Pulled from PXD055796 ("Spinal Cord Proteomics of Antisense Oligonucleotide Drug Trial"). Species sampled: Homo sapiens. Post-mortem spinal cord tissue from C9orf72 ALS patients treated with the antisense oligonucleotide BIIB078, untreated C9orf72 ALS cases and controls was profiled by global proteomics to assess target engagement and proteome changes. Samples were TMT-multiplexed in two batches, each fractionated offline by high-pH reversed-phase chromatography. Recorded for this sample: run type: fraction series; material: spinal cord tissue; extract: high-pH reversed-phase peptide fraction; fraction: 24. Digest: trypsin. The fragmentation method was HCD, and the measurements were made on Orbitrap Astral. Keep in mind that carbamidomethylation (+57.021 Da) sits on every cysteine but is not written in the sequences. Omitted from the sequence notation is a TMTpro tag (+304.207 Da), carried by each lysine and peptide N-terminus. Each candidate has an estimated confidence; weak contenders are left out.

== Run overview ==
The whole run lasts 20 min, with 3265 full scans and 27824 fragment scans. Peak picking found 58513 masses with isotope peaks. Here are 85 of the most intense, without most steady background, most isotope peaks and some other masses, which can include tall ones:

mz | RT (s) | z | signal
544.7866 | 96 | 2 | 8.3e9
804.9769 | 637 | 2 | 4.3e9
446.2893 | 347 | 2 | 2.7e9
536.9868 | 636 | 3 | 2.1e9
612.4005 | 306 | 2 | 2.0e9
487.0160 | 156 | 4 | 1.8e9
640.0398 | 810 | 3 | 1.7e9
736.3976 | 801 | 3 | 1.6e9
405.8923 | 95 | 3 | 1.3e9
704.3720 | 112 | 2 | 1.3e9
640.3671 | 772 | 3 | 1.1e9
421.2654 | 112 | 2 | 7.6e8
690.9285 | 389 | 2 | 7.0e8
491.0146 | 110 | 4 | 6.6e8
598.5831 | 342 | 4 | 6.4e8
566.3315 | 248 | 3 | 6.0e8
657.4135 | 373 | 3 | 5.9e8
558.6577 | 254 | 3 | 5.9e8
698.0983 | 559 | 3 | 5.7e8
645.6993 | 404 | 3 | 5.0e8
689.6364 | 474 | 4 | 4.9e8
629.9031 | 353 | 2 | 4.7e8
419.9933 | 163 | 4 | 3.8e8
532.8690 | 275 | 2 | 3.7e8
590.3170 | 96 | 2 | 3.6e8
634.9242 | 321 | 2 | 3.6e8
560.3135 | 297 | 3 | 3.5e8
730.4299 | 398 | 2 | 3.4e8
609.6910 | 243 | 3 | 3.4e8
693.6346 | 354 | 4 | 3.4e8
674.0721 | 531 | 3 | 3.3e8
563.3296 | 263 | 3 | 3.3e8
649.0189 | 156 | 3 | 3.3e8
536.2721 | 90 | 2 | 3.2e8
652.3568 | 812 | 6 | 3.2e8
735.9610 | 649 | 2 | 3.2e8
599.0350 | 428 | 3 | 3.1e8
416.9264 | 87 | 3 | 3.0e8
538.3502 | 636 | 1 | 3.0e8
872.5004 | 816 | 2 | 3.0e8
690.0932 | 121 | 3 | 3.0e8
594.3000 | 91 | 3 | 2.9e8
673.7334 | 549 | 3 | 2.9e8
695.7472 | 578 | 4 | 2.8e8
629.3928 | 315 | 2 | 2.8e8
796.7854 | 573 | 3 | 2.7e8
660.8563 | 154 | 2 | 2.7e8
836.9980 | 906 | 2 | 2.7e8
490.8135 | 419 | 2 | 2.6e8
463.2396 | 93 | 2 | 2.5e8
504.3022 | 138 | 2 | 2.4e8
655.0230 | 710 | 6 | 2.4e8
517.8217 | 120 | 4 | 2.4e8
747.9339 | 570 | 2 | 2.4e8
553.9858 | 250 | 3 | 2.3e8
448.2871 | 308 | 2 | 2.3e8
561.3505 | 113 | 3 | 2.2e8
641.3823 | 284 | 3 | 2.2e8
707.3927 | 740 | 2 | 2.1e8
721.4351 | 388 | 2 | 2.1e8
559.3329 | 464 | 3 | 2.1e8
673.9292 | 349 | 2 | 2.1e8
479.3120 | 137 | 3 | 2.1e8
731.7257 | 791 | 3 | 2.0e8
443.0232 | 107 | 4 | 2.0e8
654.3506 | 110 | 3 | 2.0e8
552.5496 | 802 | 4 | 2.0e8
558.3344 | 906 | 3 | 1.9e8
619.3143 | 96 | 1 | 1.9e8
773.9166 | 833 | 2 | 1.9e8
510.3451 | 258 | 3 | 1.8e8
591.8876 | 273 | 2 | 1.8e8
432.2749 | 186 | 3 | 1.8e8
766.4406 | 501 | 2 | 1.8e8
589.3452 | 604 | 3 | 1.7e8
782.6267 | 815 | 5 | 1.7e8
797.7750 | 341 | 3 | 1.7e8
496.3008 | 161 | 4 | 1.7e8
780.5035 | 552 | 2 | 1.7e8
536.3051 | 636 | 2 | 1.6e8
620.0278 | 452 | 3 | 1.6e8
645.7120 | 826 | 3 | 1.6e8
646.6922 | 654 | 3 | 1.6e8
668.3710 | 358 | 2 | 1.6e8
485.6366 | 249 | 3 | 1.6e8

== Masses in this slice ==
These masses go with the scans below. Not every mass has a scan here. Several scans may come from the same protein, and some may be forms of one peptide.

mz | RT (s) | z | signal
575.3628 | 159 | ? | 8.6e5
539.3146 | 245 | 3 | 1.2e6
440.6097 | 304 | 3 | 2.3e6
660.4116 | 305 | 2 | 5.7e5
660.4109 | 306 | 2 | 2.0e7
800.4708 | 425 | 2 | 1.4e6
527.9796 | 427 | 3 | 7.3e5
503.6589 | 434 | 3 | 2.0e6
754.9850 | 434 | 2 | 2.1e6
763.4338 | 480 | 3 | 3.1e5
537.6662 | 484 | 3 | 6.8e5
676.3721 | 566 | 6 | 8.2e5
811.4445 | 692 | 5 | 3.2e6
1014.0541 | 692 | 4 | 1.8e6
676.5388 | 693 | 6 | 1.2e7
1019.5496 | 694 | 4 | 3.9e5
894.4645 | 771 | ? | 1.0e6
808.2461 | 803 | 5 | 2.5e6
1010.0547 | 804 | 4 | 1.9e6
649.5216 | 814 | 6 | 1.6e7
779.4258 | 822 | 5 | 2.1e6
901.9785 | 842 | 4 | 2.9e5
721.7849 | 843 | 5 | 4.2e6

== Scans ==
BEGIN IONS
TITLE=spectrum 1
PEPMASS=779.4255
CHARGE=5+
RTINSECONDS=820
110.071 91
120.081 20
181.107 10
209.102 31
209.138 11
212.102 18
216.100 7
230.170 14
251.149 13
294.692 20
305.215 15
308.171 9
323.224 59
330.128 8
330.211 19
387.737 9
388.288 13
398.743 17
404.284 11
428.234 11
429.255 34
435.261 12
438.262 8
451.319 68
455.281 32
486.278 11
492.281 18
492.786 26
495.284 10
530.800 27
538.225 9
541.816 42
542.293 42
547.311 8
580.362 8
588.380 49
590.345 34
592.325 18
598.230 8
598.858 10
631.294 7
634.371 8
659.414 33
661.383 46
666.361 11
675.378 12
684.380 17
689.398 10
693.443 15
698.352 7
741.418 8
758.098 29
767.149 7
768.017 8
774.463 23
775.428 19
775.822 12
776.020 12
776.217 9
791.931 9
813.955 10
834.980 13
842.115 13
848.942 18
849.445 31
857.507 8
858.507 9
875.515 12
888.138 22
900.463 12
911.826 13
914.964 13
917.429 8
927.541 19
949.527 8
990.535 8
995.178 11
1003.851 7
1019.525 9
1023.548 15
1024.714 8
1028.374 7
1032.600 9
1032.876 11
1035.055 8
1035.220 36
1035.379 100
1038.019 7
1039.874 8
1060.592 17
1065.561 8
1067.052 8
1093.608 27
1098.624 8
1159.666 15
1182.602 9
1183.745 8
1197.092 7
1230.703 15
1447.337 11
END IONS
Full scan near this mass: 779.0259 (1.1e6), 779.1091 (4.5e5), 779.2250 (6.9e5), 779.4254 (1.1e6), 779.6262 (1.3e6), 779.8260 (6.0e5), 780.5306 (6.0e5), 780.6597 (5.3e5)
Peptide call: VADALTNAVAHVDDM(ox)PNALSALSDLHAHKLR at M+3
Chance of being right: 80%
Lower-ranked matches: VADALTNAVAHVDDMP(ox)NALSALSDLHAHKLR at M+3 (prob. 5%)
Same sequence; the site is what is uncertain.
Assignments, taking the likeliest candidate: 404.284 [b1] | 590.345 [b3] | 661.383 [b4] | 774.463 [b5] | 875.515 [b6] | 1060.592 [b8] | 1159.666 [b9] | 1230.703 [b10] | 684.380 [b11^2+] | 848.942 [b14^2+] | 857.507 [b6-18] | 675.378 [b11-18^2+] | 1032.600 [a8] | 110.071 [imm. H] | 305.215 [cleaved tag] | 849.445 [b14^2+ M+1] | 858.507 [b6-18 M+1]

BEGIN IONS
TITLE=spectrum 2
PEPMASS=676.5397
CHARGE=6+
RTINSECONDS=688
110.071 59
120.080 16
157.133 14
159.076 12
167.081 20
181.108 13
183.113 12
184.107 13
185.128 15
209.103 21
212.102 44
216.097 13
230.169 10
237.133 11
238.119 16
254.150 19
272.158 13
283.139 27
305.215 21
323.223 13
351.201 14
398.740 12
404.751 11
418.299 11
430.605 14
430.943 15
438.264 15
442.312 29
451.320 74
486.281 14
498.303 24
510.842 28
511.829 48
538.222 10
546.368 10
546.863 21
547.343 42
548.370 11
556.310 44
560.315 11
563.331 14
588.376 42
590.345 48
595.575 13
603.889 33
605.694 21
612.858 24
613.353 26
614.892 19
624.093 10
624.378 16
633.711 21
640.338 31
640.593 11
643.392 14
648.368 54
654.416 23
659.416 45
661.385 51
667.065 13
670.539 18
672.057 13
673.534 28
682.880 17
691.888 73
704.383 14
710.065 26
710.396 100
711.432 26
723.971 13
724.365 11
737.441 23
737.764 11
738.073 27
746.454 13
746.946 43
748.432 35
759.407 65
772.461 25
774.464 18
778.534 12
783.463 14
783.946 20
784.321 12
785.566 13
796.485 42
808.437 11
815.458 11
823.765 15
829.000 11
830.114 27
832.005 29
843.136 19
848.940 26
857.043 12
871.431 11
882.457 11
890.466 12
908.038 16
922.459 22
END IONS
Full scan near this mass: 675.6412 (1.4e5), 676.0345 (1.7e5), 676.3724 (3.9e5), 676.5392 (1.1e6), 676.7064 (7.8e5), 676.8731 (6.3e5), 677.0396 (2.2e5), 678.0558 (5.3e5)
Peptide call: KVADALTNAVAHVDDM(ox)PNALSALSDLHAHK at M+1
Chance of being right: 90%
Lower-ranked matches: KVADALTNAVAHVDDMP(ox)NALSALSDLHAHK at M+1 (prob. 10%)
Same sequence; the site is what is uncertain.
Assignments, taking the likeliest candidate: 451.320 [y1] | 588.376 [y2] | 659.416 [y3] | 796.485 [y4] | 398.740 [y4^2+] | 556.310 [y7^2+] | 612.858 [y8^2+] | 648.368 [y9^2+] | 691.888 [y10^2+] | 748.432 [y11^2+] | 783.946 [y12^2+] | 511.829 [b4^2+] | 547.343 [b5^2+] | 603.889 [b6^2+] | 654.416 [b7^2+] | 711.432 [b8^2+] | 746.946 [b9^2+] | 832.005 [b11^2+] | 633.711 [b13^3+] | 672.057 [b14^3+] | 710.396 [b15^3+] | 759.407 [b16^3+] | 682.880 [y10-18^2+] | 673.534 [precursor-17^6+] | 157.133 [int(AL-28)] | 159.076 [int(SA)] | 181.108 [int(AH-28)] | 184.107 [int(PN-28)] | 185.128 [int(AL)] | 209.103 [int(AH)] | 212.102 [int(PN)] | 216.097 [int(TN)] | 237.133 [int(HV)] | 254.150 [int(ALS-18)] | 272.158 [int(ALS)] | 283.139 [int(PNA)] | 110.071 [imm. H] | 305.215 [cleaved tag]

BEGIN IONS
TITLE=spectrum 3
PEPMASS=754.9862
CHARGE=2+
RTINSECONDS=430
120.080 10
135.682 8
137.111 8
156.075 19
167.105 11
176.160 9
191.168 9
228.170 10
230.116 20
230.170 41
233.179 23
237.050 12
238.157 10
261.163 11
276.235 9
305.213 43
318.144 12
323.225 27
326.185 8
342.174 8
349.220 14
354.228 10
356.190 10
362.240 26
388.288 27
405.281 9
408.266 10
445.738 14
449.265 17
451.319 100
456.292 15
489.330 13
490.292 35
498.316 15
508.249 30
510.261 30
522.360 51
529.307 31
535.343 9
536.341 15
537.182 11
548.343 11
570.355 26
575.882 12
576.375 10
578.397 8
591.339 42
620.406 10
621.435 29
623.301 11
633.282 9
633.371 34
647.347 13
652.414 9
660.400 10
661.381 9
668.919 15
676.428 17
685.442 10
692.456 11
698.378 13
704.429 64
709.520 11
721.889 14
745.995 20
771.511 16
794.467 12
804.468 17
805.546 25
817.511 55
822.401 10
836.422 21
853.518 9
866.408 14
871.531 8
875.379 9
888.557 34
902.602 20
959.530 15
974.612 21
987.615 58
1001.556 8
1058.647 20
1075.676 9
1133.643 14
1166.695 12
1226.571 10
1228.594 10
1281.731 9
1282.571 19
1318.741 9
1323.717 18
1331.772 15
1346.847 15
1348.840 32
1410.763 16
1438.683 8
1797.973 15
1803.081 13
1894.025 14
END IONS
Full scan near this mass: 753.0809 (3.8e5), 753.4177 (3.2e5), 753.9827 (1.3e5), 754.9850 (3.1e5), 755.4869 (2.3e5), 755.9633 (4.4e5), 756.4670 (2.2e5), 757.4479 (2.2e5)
Peptide call: GQTLLAVAK
Chance of being right: 99%
Assignments: 451.319 [y1] | 522.360 [y2] | 621.435 [y3] | 692.456 [y4] | 805.546 [y5] | 362.240 [b1] | 490.292 [b2] | 591.339 [b3] | 704.429 [b4] | 817.511 [b5] | 888.557 [b6] | 987.615 [b7] | 1058.647 [b8] | 871.531 [b6-17] | 676.428 [a4] | 745.995 [precursor-18^2+] | 305.213 [cleaved tag]

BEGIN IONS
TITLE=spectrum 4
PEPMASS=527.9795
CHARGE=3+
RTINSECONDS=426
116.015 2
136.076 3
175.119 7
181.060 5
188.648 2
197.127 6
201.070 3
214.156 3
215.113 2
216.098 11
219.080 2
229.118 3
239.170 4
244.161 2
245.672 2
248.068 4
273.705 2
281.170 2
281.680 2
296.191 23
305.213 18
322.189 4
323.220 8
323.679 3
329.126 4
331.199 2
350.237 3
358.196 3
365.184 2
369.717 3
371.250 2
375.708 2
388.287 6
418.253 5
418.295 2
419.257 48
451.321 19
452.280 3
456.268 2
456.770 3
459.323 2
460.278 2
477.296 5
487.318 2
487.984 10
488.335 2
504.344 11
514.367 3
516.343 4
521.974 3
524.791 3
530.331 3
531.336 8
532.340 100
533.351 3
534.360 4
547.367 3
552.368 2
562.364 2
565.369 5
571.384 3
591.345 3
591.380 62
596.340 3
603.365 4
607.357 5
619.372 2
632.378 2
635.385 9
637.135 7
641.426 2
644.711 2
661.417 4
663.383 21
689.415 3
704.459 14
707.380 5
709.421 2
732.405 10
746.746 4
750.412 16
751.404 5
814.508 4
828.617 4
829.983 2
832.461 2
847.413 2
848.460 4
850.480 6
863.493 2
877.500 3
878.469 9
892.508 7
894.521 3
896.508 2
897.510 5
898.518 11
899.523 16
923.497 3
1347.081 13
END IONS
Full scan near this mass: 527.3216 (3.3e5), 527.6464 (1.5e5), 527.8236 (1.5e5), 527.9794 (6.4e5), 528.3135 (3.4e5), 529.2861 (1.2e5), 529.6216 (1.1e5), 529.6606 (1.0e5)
Peptide call: NLMSQLGT(-h2o)K
Chance of being right: 90%
Assignments: 451.321 [y1] | 534.360 [y2] | 591.380 [y3] | 296.191 [y3^2+] | 704.459 [y4] | 460.278 [y6^2+] | 419.257 [b1] | 532.340 [b2] | 663.383 [b3] | 750.412 [b4] | 878.469 [b5] | 516.343 [y2-18] | 814.508 [y5-18] | 732.405 [b4-18] | 504.344 [a2] | 635.385 [a3] | 850.480 [a5] | 521.974 [precursor-18^3+] | 201.070 [int(MS-18)] | 216.098 [int(SQ)] | 219.080 [int(MS)] | 305.213 [cleaved tag]

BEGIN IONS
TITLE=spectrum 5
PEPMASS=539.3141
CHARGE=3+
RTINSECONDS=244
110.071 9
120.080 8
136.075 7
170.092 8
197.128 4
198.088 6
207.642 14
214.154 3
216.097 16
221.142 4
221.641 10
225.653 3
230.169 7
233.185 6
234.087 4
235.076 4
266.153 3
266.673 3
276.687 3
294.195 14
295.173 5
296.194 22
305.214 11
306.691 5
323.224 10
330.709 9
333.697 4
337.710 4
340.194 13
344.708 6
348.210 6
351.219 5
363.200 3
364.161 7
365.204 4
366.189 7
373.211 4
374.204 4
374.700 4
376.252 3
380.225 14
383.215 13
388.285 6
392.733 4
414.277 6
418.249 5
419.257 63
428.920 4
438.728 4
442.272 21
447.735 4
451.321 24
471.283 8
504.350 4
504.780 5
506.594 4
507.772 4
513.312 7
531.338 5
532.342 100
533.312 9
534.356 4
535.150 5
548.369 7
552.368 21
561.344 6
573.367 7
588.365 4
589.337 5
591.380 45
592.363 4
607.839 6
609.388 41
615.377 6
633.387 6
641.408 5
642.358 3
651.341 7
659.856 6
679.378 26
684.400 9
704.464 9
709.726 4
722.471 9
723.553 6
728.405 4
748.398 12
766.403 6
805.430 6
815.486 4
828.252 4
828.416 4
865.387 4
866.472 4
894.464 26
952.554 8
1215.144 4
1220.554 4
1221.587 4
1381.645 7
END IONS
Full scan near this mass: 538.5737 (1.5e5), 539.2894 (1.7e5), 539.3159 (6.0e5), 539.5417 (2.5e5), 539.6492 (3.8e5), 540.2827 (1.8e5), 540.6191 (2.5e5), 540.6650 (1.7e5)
Against scan 4, the neutral mass is about 34.00 Da heavier. Shared peaks include scan 4's b1, b2 and y1.
Peptide call: NLM(ox)SQLGTK
Chance of being right: 99%
Assignments: 451.321 [y1] | 552.368 [y2] | 276.687 [y2^2+] | 609.388 [y3] | 722.471 [y4] | 419.257 [b1] | 532.342 [b2] | 679.378 [b3] | 766.403 [b4] | 894.464 [b5] | 534.356 [y2-18] | 591.380 [y3-18] | 592.363 [y3-17] | 296.194 [y3-18^2+] | 704.464 [y4-18] | 615.377 [b3-64] | 748.398 [b4-18] | 504.350 [a2] | 866.472 [a5] | 533.312 [precursor-18^3+] | 198.088 [int(SQ-18)] | 216.097 [int(SQ)] | 235.076 [int(M(ox)S)] | 305.214 [cleaved tag]

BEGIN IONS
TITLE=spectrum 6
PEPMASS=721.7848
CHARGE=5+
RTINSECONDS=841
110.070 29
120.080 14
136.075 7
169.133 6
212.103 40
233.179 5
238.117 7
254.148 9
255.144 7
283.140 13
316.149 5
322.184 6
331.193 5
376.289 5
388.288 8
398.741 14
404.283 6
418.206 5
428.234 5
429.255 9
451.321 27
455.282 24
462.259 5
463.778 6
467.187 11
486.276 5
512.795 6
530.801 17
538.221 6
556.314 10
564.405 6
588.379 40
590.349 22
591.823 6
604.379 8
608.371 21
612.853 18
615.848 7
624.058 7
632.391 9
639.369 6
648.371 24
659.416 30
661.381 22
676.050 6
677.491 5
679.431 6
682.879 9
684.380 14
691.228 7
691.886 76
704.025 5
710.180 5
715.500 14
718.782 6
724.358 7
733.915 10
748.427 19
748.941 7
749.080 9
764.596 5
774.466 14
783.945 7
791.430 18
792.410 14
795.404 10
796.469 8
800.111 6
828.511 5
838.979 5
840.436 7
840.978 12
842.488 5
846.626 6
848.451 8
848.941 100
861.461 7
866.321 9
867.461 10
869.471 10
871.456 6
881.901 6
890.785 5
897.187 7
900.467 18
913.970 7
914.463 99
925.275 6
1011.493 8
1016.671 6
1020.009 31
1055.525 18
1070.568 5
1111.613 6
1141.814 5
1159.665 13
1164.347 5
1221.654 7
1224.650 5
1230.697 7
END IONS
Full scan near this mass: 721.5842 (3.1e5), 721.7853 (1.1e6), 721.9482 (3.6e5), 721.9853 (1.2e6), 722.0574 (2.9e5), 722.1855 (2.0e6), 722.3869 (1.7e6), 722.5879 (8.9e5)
Peptide call: VADALTNAVAHVDDMPNALSALSDLHAHK
Chance of being right: 99%
Assignments: 451.321 [y1] | 588.379 [y2] | 659.416 [y3] | 796.469 [y4] | 398.741 [y4^2+] | 455.282 [y5^2+] | 512.795 [y6^2+] | 1111.613 [y7] | 556.314 [y7^2+] | 612.853 [y8^2+] | 648.371 [y9^2+] | 691.886 [y10^2+] | 748.427 [y11^2+] | 783.945 [y12^2+] | 840.978 [y13^2+] | 792.410 [y19^3+] | 404.283 [b1] | 590.349 [b3] | 661.381 [b4] | 774.466 [b5] | 1159.665 [b9] | 1230.697 [b10] | 684.380 [b11^2+] | 733.915 [b12^2+] | 791.430 [b13^2+] | 848.941 [b14^2+] | 914.463 [b15^2+] | 1020.009 [b17^2+] | 1055.525 [b18^2+] | 639.369 [y9-18^2+] | 682.879 [y10-18^2+] | 840.436 [b14-17^2+] | 1011.493 [b17-17^2+] | 376.289 [a1] | 212.103 [int(PN)] | 283.140 [int(PNA)] | 316.149 [int(LSD)] | 322.184 [int(LHA)] | 467.187 [int(HVDD)] | 110.070 [imm. H]

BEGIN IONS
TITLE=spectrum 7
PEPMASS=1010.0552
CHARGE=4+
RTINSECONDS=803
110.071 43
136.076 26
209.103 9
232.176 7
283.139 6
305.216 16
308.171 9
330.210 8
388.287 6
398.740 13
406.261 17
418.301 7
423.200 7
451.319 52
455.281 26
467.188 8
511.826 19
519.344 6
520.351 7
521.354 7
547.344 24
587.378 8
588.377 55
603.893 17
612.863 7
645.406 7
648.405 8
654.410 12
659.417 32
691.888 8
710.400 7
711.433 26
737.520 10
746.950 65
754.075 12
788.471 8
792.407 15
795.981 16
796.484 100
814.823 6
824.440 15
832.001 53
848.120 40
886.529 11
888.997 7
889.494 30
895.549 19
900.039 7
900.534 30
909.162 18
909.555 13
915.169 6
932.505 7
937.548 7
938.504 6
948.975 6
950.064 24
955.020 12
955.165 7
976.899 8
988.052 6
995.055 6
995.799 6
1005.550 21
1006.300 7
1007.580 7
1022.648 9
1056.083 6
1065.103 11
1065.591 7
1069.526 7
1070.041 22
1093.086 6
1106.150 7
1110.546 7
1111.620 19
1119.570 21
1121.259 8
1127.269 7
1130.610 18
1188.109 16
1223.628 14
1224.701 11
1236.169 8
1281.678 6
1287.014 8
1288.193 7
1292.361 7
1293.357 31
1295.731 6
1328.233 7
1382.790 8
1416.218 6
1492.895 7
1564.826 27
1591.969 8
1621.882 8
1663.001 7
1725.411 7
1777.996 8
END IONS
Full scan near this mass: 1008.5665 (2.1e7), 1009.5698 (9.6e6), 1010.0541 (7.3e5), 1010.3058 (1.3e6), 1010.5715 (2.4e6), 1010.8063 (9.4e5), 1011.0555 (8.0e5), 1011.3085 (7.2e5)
Relative to scan 6, this peptide measures about 432.30 Da heavier. Shared peaks include that scan's y3, y4, y4^2+, y5^2+, y7, y8^2+, y10^2+ and y19^3+. Moved by the same mass, divided by the ion's charge: scan 6's b3 to 1022.648 (b4 here), b9 to 1591.969 (b10 here), b10 to 1663.001 (b11 here), b11^2+ to 900.534 (b12^2+ here), b12^2+ to 950.064 (b13^2+ here).
Peptide call: KVADALTNAVAHVDDMPNALSALSDLHAHK
Chance of being right: 99%
Assignments: 451.319 [y1] | 588.377 [y2] | 659.417 [y3] | 330.210 [y3^2+] | 796.484 [y4] | 398.740 [y4^2+] | 909.555 [y5] | 455.281 [y5^2+] | 1111.620 [y7] | 1224.701 [y8] | 612.863 [y8^2+] | 1295.731 [y9] | 1382.790 [y10] | 691.888 [y10^2+] | 1777.996 [y14] | 889.494 [y14^2+] | 955.020 [y15^2+] | 1070.041 [y17^2+] | 1119.570 [y18^2+] | 1188.109 [y19^2+] | 792.407 [y19^3+] | 1223.628 [y20^2+] | 1416.218 [y24^2+] | 737.520 [b1] | 1022.648 [b4] | 511.826 [b4^2+] | 547.344 [b5^2+] | 603.893 [b6^2+] | 654.410 [b7^2+] | 711.433 [b8^2+] | 1492.895 [b9] | 746.950 [b9^2+] | 1591.969 [b10] | 1663.001 [b11] | 832.001 [b11^2+] | 900.534 [b12^2+] | 950.064 [b13^2+] | 1007.580 [b14^2+] | 1065.103 [b15^2+] | 710.400 [b15^3+] | 1130.610 [b16^2+] | 754.075 [b16^3+] | 1236.169 [b18^2+] | 824.440 [b18^3+] | 848.120 [b19^3+] | 1328.233 [b20^2+] | 938.504 [b22^3+] | 1564.826 [b25^2+] | 1725.411 [b28^2+] | 645.406 [b7-18^2+] | 1056.083 [b15-18^2+] | 1005.550 [precursor-18^4+] | 209.103 [int(AH)] | 283.139 [int(PNA)] | 308.171 [int(VAH)] | 423.200 [int(AHVD)] | 467.188 [int(HVDD)] | 110.071 [imm. H] | 305.216 [cleaved tag]

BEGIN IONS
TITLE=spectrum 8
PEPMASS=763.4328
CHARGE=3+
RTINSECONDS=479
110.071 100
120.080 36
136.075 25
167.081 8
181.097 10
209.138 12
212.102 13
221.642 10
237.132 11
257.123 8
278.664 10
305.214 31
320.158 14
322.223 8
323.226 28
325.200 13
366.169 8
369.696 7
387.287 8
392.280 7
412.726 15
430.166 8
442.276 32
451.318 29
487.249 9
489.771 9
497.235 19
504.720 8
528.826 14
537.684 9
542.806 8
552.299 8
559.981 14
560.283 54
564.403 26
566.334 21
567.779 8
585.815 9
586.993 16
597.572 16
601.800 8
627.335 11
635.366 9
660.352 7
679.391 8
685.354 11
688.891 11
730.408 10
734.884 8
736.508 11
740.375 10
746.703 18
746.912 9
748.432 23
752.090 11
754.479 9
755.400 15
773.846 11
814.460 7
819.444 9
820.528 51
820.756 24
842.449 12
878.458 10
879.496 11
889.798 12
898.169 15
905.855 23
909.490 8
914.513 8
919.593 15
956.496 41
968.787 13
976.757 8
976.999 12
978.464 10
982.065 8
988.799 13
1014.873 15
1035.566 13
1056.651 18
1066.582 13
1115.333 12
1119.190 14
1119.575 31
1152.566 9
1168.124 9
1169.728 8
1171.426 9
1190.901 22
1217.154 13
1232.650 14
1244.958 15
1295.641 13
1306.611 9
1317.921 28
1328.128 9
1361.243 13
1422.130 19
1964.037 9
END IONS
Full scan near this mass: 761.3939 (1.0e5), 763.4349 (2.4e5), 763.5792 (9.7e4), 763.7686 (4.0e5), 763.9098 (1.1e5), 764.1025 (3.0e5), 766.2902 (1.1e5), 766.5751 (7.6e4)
Peptide call: SLSSYNYIHVGAQLK
Chance of being right: 99%
Assignments: 451.318 [y1] | 564.403 [y2] | 820.528 [y5] | 919.593 [y6] | 1056.651 [y7] | 528.826 [y7^2+] | 1169.728 [y8] | 679.391 [b4] | 842.449 [b5] | 956.496 [b6] | 1119.575 [b7] | 1232.650 [b8] | 685.354 [b9^2+] | 734.884 [b10^2+] | 814.460 [a5] | 257.123 [int(GAQ)] | 110.071 [imm. H] | 136.075 [imm. Y] | 305.214 [cleaved tag]

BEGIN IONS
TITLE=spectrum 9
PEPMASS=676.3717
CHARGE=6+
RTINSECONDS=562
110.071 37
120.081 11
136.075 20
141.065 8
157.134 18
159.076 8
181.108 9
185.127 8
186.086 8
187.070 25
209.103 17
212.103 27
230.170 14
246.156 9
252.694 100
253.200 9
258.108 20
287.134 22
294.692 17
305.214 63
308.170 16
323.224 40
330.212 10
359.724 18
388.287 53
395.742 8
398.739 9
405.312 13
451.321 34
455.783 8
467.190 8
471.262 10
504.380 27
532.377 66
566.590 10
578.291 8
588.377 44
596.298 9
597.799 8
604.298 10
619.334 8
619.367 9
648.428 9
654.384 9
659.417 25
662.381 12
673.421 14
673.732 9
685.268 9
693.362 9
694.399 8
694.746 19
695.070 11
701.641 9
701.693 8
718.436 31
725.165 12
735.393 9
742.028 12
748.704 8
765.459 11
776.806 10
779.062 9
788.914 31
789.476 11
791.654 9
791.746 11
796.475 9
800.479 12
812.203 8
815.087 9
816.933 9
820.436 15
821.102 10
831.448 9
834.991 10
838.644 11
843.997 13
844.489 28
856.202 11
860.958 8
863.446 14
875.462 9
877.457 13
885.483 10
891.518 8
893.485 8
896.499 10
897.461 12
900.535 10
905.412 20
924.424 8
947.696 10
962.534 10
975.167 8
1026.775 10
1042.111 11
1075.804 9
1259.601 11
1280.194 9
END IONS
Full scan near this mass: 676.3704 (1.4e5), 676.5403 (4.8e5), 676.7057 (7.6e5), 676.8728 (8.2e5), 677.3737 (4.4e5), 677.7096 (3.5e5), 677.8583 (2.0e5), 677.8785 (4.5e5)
Compared with scan 7, the neutral mass is about 15.99 Da heavier. Shared peaks include that scan's b12^2+, y1, y2, y3, y3^2+, y4 and y4^2+.
Peptide call: KVADALTNAVAHVDDM(ox)PNALSALSDLHAHK
Chance of being right: 60%
Assignments: 451.321 [y1] | 588.377 [y2] | 294.692 [y2^2+] | 659.417 [y3] | 330.212 [y3^2+] | 796.475 [y4] | 398.739 [y4^2+] | 900.535 [b12^2+] | 891.518 [b12-18^2+] | 110.071 [imm. H] | 305.214 [cleaved tag]

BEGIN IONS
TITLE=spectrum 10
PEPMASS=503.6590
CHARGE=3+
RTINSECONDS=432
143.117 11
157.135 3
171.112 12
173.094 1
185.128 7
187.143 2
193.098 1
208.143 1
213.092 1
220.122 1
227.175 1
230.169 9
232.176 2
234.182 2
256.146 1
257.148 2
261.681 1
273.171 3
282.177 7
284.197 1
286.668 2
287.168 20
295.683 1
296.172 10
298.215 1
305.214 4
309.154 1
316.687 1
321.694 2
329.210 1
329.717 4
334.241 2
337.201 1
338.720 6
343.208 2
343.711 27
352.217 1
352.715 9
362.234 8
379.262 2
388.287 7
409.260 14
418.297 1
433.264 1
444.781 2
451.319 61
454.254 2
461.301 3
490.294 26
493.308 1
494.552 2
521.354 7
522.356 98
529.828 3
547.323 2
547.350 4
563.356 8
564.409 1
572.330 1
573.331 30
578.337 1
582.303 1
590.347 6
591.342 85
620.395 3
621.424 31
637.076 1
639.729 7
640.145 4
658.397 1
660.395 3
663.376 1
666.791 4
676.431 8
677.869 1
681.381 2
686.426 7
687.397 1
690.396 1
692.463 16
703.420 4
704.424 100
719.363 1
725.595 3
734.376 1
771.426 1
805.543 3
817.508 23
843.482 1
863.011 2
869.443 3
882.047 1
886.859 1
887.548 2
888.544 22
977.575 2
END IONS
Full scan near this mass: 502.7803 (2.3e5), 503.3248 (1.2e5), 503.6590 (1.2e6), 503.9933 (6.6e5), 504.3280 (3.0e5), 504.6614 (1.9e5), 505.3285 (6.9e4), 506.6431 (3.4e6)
Same neutral mass as scan 3, in a different charge state and at about the same time. Recurring here: scan 3's b4, b5, b6, y1, y2, y3, y4 and y5.
Peptide call: GQTLLAVAK
Chance of being right: 99%
Assignments: 451.319 [y1] | 522.356 [y2] | 261.681 [y2^2+] | 621.424 [y3] | 692.463 [y4] | 805.543 [y5] | 362.234 [b1] | 490.294 [b2] | 591.342 [b3] | 704.424 [b4] | 817.508 [b5] | 888.544 [b6] | 573.331 [b3-18] | 687.397 [b4-17] | 334.241 [a1] | 676.431 [a4] | 143.117 [int(AV-28)] | 157.135 [int(LA-28)] | 171.112 [int(AV)] | 185.128 [int(LA)] | 227.175 [int(LL)] | 284.197 [int(LAV)] | 305.214 [cleaved tag]

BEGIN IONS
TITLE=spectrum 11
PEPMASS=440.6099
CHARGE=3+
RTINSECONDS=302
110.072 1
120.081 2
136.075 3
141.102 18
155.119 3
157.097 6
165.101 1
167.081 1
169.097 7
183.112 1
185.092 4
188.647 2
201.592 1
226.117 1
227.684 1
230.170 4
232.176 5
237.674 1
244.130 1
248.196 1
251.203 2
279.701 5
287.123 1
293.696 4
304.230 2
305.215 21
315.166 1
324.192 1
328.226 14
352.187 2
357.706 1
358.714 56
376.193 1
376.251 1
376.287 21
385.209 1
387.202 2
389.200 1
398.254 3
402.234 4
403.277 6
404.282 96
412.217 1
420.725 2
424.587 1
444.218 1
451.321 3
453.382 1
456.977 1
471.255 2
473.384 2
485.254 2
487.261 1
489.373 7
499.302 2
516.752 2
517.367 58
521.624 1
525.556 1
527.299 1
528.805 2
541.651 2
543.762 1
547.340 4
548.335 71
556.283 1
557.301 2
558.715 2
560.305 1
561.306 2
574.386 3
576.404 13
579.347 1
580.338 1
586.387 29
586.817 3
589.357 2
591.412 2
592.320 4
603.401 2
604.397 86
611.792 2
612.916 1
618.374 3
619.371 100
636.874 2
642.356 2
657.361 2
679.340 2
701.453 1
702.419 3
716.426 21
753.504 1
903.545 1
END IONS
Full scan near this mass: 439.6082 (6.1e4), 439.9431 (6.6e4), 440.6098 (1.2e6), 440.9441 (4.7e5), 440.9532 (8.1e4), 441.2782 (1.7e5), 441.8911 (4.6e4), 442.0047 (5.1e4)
Peptide call: VLSPAD(-h2o)K
Chance of being right: 90%
Assignments: 451.321 [y1] | 548.335 [y2] | 619.371 [y3] | 716.426 [y4] | 358.714 [y4^2+] | 402.234 [y5^2+] | 404.282 [b1] | 517.367 [b2] | 604.397 [b3] | 701.453 [b4] | 586.387 [b3-18] | 376.287 [a1] | 489.373 [a2] | 576.404 [a3] | 141.102 [int(PA-28)] | 157.097 [int(SP-28)] | 167.081 [int(SP-18)] | 169.097 [int(PA)] | 185.092 [int(SP)] | 305.215 [cleaved tag]

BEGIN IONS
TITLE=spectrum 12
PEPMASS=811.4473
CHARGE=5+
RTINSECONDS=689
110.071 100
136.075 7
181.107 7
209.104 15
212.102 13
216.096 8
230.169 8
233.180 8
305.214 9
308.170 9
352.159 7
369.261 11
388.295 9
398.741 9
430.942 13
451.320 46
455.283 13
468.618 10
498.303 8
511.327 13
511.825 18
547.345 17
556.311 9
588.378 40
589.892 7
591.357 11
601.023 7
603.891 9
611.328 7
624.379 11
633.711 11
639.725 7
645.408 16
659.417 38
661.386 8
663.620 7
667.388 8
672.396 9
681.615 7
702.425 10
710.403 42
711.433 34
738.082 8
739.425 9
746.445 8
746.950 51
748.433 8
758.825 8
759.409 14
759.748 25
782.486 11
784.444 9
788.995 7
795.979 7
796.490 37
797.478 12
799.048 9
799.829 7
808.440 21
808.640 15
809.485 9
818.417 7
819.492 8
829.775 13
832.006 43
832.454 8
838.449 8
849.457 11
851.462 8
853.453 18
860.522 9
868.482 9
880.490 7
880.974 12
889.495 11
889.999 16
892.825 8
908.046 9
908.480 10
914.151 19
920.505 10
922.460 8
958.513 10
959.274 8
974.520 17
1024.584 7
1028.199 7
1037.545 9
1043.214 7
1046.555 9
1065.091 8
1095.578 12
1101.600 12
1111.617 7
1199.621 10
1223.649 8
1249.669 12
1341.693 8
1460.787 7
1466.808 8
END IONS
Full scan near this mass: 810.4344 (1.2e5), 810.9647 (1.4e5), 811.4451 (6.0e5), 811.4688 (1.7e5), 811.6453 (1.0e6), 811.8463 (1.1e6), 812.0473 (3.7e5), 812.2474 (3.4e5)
Compared with scan 7, the neutral mass is about 16.01 Da heavier. The peaks in common include scan 7's b15^3+, y1, y2, y3, y4^2+, y5^2+, y7 and y14^2+. Moved by the same mass, divided by the ion's charge: that scan's b16^3+ to 759.409, b18^3+ to 829.775, b19^3+ to 853.453.
Peptide call: KVADALTNAVAHVDDM(ox)PNALSALSDLHAHK
Chance of being right: 99%
Assignments: 451.320 [y1] | 588.378 [y2] | 659.417 [y3] | 398.741 [y4^2+] | 455.283 [y5^2+] | 1024.584 [y6] | 1111.617 [y7] | 556.311 [y7^2+] | 748.433 [y11^2+] | 889.495 [y14^2+] | 369.261 [b1^2+] | 511.825 [b4^2+] | 547.345 [b5^2+] | 603.891 [b6^2+] | 711.433 [b8^2+] | 746.950 [b9^2+] | 832.006 [b11^2+] | 633.711 [b13^3+] | 1065.091 [b15^2+] | 710.403 [b15^3+] | 759.409 [b16^3+] | 829.775 [b18^3+] | 853.453 [b19^3+] | 739.425 [y11-18^2+] | 832.454 [y13-17^2+] | 880.490 [y14-18^2+] | 880.974 [y14-17^2+] | 645.408 [b7-18^2+] | 702.425 [b8-18^2+] | 181.107 [int(AH-28)] | 209.104 [int(AH)] | 212.102 [int(PN)] | 216.096 [int(TN)] | 308.170 [int(VAH)] | 352.159 [int(HVD)] | 110.071 [imm. H] | 305.214 [cleaved tag] | 759.748 [b16^3+ M+1] | 889.999 [y14^2+ M+1]

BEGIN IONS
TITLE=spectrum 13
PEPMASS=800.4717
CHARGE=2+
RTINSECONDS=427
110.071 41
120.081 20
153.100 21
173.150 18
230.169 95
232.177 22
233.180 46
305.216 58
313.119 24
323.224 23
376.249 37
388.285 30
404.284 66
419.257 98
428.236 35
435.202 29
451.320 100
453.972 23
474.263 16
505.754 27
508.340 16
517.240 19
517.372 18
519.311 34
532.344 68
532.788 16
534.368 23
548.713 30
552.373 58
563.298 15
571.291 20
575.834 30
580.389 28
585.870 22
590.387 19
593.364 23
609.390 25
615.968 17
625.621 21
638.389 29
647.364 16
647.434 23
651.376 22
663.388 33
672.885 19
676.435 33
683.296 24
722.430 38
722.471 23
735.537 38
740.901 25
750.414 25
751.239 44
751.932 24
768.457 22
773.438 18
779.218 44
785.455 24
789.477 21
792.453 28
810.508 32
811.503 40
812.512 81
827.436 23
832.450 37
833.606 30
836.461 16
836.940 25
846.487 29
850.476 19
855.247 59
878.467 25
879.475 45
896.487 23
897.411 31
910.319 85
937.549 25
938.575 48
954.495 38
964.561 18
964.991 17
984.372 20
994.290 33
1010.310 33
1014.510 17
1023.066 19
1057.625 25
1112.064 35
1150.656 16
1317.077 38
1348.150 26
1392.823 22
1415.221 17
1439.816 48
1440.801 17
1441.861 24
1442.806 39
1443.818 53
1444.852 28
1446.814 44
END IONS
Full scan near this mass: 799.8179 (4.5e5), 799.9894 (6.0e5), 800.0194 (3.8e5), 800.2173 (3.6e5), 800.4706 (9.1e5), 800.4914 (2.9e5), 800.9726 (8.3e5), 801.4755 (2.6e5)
Relative to scan 5, the neutral mass is about 15.99 Da lighter. Recurring here: scan 5's b1, b2, y1, y2, y3 and y4. Shifted by that mass: scan 5's b3 to 663.388, b4 to 750.414, b5 to 878.467.
Peptide call: NLMSQLGTK
Chance of being right: 90%
Assignments: 451.320 [y1] | 552.373 [y2] | 609.390 [y3] | 722.471 [y4] | 937.549 [y6] | 419.257 [b1] | 532.344 [b2] | 663.388 [b3] | 750.414 [b4] | 878.467 [b5] | 850.476 [a5] | 305.216 [cleaved tag]

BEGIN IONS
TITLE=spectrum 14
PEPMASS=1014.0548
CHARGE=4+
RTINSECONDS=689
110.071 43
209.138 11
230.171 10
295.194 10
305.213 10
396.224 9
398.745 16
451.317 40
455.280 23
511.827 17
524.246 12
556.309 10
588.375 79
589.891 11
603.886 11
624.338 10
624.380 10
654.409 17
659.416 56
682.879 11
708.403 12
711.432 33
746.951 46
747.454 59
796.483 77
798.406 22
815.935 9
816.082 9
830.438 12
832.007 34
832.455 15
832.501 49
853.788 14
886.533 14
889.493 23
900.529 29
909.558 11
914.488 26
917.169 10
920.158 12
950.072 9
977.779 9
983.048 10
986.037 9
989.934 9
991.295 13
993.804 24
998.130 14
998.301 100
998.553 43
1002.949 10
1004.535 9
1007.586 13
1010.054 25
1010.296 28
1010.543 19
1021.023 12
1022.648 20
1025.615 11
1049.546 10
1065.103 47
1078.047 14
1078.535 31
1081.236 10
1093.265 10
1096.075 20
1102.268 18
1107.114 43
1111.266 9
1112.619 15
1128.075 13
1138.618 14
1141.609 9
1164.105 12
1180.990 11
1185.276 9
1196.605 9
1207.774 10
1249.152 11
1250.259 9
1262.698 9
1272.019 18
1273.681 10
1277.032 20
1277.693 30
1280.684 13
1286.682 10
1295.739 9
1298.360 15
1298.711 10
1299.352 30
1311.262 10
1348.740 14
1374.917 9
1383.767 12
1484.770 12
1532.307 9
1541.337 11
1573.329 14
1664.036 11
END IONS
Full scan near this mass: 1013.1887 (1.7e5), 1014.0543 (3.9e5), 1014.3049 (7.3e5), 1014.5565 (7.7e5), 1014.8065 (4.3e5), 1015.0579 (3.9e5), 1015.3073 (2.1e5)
The same neutral mass as scan 12, in a different charge state and at about the same time. Recurring here: that scan's b15^2+, y1, y2, y3, y4^2+, y5^2+, y7^2+ and y14^2+.
Peptide call: KVADALTNAVAHVDDM(ox)PNALSALSDLHAHK
Chance of being right: 99%
Assignments: 451.317 [y1] | 588.375 [y2] | 659.416 [y3] | 796.483 [y4] | 398.745 [y4^2+] | 909.558 [y5] | 455.280 [y5^2+] | 556.309 [y7^2+] | 1295.739 [y9] | 889.493 [y14^2+] | 1078.047 [y17^2+] | 1049.546 [y27^3+] | 1022.648 [b4] | 511.827 [b4^2+] | 603.886 [b6^2+] | 654.409 [b7^2+] | 711.432 [b8^2+] | 746.951 [b9^2+] | 832.007 [b11^2+] | 900.529 [b12^2+] | 950.072 [b13^2+] | 1007.586 [b14^2+] | 1065.103 [b15^2+] | 1138.618 [b16^2+] | 920.158 [b21^3+] | 1010.543 [b24^3+] | 682.879 [y10-18^2+] | 832.455 [y13-17^2+] | 396.224 [int(PNAL)] | 110.071 [imm. H] | 305.213 [cleaved tag] | 747.454 [b9^2+ M+1] | 832.501 [b11^2+ M+1]

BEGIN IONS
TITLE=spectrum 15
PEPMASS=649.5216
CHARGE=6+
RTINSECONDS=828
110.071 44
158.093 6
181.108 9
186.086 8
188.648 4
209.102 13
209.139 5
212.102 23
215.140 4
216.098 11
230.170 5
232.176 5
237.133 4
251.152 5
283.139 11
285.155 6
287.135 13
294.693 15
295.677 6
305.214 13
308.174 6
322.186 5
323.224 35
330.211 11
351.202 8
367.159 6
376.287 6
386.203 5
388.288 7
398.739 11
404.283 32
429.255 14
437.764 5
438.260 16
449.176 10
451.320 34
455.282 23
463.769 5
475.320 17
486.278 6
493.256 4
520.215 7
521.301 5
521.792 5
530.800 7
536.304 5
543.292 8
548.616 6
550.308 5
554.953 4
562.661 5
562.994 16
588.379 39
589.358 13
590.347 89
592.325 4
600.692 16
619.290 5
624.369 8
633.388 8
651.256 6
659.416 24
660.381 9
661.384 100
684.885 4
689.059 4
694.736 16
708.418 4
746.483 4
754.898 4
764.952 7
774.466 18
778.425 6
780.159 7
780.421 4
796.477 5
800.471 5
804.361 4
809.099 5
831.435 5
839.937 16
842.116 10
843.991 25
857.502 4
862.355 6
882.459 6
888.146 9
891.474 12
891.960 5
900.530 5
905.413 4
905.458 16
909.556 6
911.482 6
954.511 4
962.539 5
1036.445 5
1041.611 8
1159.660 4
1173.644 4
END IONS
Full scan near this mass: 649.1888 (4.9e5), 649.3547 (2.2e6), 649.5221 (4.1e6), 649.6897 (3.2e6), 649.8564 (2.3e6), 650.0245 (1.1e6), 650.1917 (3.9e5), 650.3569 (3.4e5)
Peptide call: VADALTNAVAHVDDM(ox)PNALSALSDLHAHKLR at M+2
Chance of being right: 55%
Assignments: 404.283 [b1] | 475.320 [b2] | 590.347 [b3] | 661.384 [b4] | 774.466 [b5] | 1159.660 [b9] | 158.093 [y1-17] | 857.502 [b6-18] | 839.937 [b14-18^2+] | 376.287 [a1] | 633.388 [a4] | 283.139 [int(PNA)] | 285.155 [int(NAV)] | 287.135 [int(TNA)] | 308.174 [int(VAH)] | 322.186 [int(LHA)] | 386.203 [int(TNAV)] | 110.071 [imm. H] | 305.214 [cleaved tag]

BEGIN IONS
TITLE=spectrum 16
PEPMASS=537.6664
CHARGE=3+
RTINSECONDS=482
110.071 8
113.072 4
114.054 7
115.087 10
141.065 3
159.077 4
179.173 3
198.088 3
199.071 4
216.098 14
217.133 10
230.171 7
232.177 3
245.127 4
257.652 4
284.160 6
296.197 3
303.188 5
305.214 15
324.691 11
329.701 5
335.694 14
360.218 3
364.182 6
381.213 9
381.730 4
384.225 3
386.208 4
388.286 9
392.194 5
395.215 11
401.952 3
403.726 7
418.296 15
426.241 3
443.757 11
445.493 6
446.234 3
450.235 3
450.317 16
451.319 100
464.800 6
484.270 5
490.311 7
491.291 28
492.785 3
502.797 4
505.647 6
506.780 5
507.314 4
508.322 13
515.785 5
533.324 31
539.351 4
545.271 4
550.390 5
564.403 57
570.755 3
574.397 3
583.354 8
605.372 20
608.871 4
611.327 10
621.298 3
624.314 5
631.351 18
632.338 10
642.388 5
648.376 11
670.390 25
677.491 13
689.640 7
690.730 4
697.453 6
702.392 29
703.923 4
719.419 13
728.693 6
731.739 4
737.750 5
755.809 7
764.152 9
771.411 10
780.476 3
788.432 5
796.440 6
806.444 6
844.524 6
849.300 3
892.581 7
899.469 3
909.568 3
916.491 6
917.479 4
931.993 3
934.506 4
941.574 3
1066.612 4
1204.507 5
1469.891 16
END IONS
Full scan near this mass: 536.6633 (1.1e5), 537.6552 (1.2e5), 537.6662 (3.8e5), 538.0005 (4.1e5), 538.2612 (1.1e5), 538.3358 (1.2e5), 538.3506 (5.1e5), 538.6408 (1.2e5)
Peptide call: WR(cit)ASQLIK
Chance of being right: 90%
Assignments: 451.319 [y1] | 564.403 [y2] | 677.491 [y3] | 892.581 [y5] | 491.291 [b1] | 648.376 [b2] | 324.691 [b2^2+] | 719.419 [b3] | 360.218 [b3^2+] | 806.444 [b4] | 403.726 [b4^2+] | 934.506 [b5] | 631.351 [b2-17] | 702.392 [b3-17] | 788.432 [b4-18] | 395.215 [b4-17^2+] | 916.491 [b5-18] | 917.479 [b5-17] | 515.785 [b6-17^2+] | 305.214 [cleaved tag]

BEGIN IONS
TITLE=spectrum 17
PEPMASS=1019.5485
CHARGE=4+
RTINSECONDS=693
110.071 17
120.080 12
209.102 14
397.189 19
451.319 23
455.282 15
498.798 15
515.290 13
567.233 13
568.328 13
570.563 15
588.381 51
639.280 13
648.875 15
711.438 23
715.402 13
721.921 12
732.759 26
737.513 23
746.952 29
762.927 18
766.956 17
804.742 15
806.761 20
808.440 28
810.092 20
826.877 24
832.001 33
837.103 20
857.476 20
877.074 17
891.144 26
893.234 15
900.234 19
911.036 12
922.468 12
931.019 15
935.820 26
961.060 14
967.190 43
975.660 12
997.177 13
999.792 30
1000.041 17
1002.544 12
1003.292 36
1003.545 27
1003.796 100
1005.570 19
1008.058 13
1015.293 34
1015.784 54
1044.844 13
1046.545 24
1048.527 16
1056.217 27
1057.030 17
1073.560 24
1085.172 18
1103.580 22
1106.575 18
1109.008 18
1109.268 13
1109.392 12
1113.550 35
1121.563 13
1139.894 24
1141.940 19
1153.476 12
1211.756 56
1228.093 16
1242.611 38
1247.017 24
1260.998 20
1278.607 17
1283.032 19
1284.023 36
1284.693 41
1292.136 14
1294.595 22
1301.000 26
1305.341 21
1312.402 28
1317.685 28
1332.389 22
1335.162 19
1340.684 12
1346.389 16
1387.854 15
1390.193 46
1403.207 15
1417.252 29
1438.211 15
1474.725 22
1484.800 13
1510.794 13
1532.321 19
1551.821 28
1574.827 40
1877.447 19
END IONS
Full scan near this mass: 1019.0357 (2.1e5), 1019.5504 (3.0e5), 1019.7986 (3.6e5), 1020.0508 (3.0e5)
Peptide call: unidentified

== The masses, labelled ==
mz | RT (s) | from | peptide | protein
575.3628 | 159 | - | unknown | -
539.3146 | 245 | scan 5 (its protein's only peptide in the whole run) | NLM(ox)SQLGTK | STX12 (rests on one peptide)
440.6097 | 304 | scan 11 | VLSPAD(-h2o)K | HBA1 (or a close relative)
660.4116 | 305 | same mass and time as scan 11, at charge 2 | VLSPAD(-h2o)K | HBA1 (or a close relative)
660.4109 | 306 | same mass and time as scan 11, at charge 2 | VLSPAD(-h2o)K | HBA1 (or a close relative)
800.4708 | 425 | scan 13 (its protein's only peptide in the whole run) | NLMSQLGTK | STX12 (rests on one peptide)
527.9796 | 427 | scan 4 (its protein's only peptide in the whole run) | NLMSQLGT(-h2o)K | STX12 (rests on one peptide)
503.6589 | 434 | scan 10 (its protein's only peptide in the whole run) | GQTLLAVAK | LRG1 (rests on one peptide)
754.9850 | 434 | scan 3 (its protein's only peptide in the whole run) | GQTLLAVAK | LRG1 (rests on one peptide)
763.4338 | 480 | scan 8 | SLSSYNYIHVGAQLK | MYO1D
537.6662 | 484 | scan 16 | WR(cit)ASQLIK | MYO1D
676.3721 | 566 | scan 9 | KVADALTNAVAHVDDM(ox)PNALSALSDLHAHK (uncertain) | HBA1 (or a close relative), if the peptide is right
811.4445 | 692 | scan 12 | KVADALTNAVAHVDDM(ox)PNALSALSDLHAHK | HBA1 (or a close relative)
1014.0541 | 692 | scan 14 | KVADALTNAVAHVDDM(ox)PNALSALSDLHAHK | HBA1 (or a close relative)
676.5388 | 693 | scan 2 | KVADALTNAVAHVDDM(ox)PNALSALSDLHAHK at M+1 (site uncertain) | HBA1 (or a close relative)
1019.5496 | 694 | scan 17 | unknown | -
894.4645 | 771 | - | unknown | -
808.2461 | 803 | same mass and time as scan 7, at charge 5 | KVADALTNAVAHVDDMPNALSALSDLHAHK | HBA1 (or a close relative)
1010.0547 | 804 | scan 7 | KVADALTNAVAHVDDMPNALSALSDLHAHK | HBA1 (or a close relative)
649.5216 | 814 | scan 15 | VADALTNAVAHVDDM(ox)PNALSALSDLHAHKLR at M+2 (uncertain) | HBA1 (or a close relative), if the peptide is right
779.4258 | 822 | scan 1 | VADALTNAVAHVDDM(ox)PNALSALSDLHAHKLR at M+3 (site uncertain) | HBA1 (or a close relative)
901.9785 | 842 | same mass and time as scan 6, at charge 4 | VADALTNAVAHVDDMPNALSALSDLHAHK | HBA1 (or a close relative)
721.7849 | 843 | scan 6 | VADALTNAVAHVDDMPNALSALSDLHAHK | HBA1 (or a close relative)

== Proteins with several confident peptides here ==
- Scans 1, 2, 6, 7, 11, 12 and 14: 4 peptides of Hemoglobin subunit alpha (HBA1, P69905). These scans cover residues 2-8 and 62-93 of its 142 residues. Scans 9 and 15 may belong here too.
- Scans 8 and 16: 2 peptides of Unconventional myosin-Id (MYO1D, O94832). These scans cover residues 224-238 and 783-790 of its 1006 residues.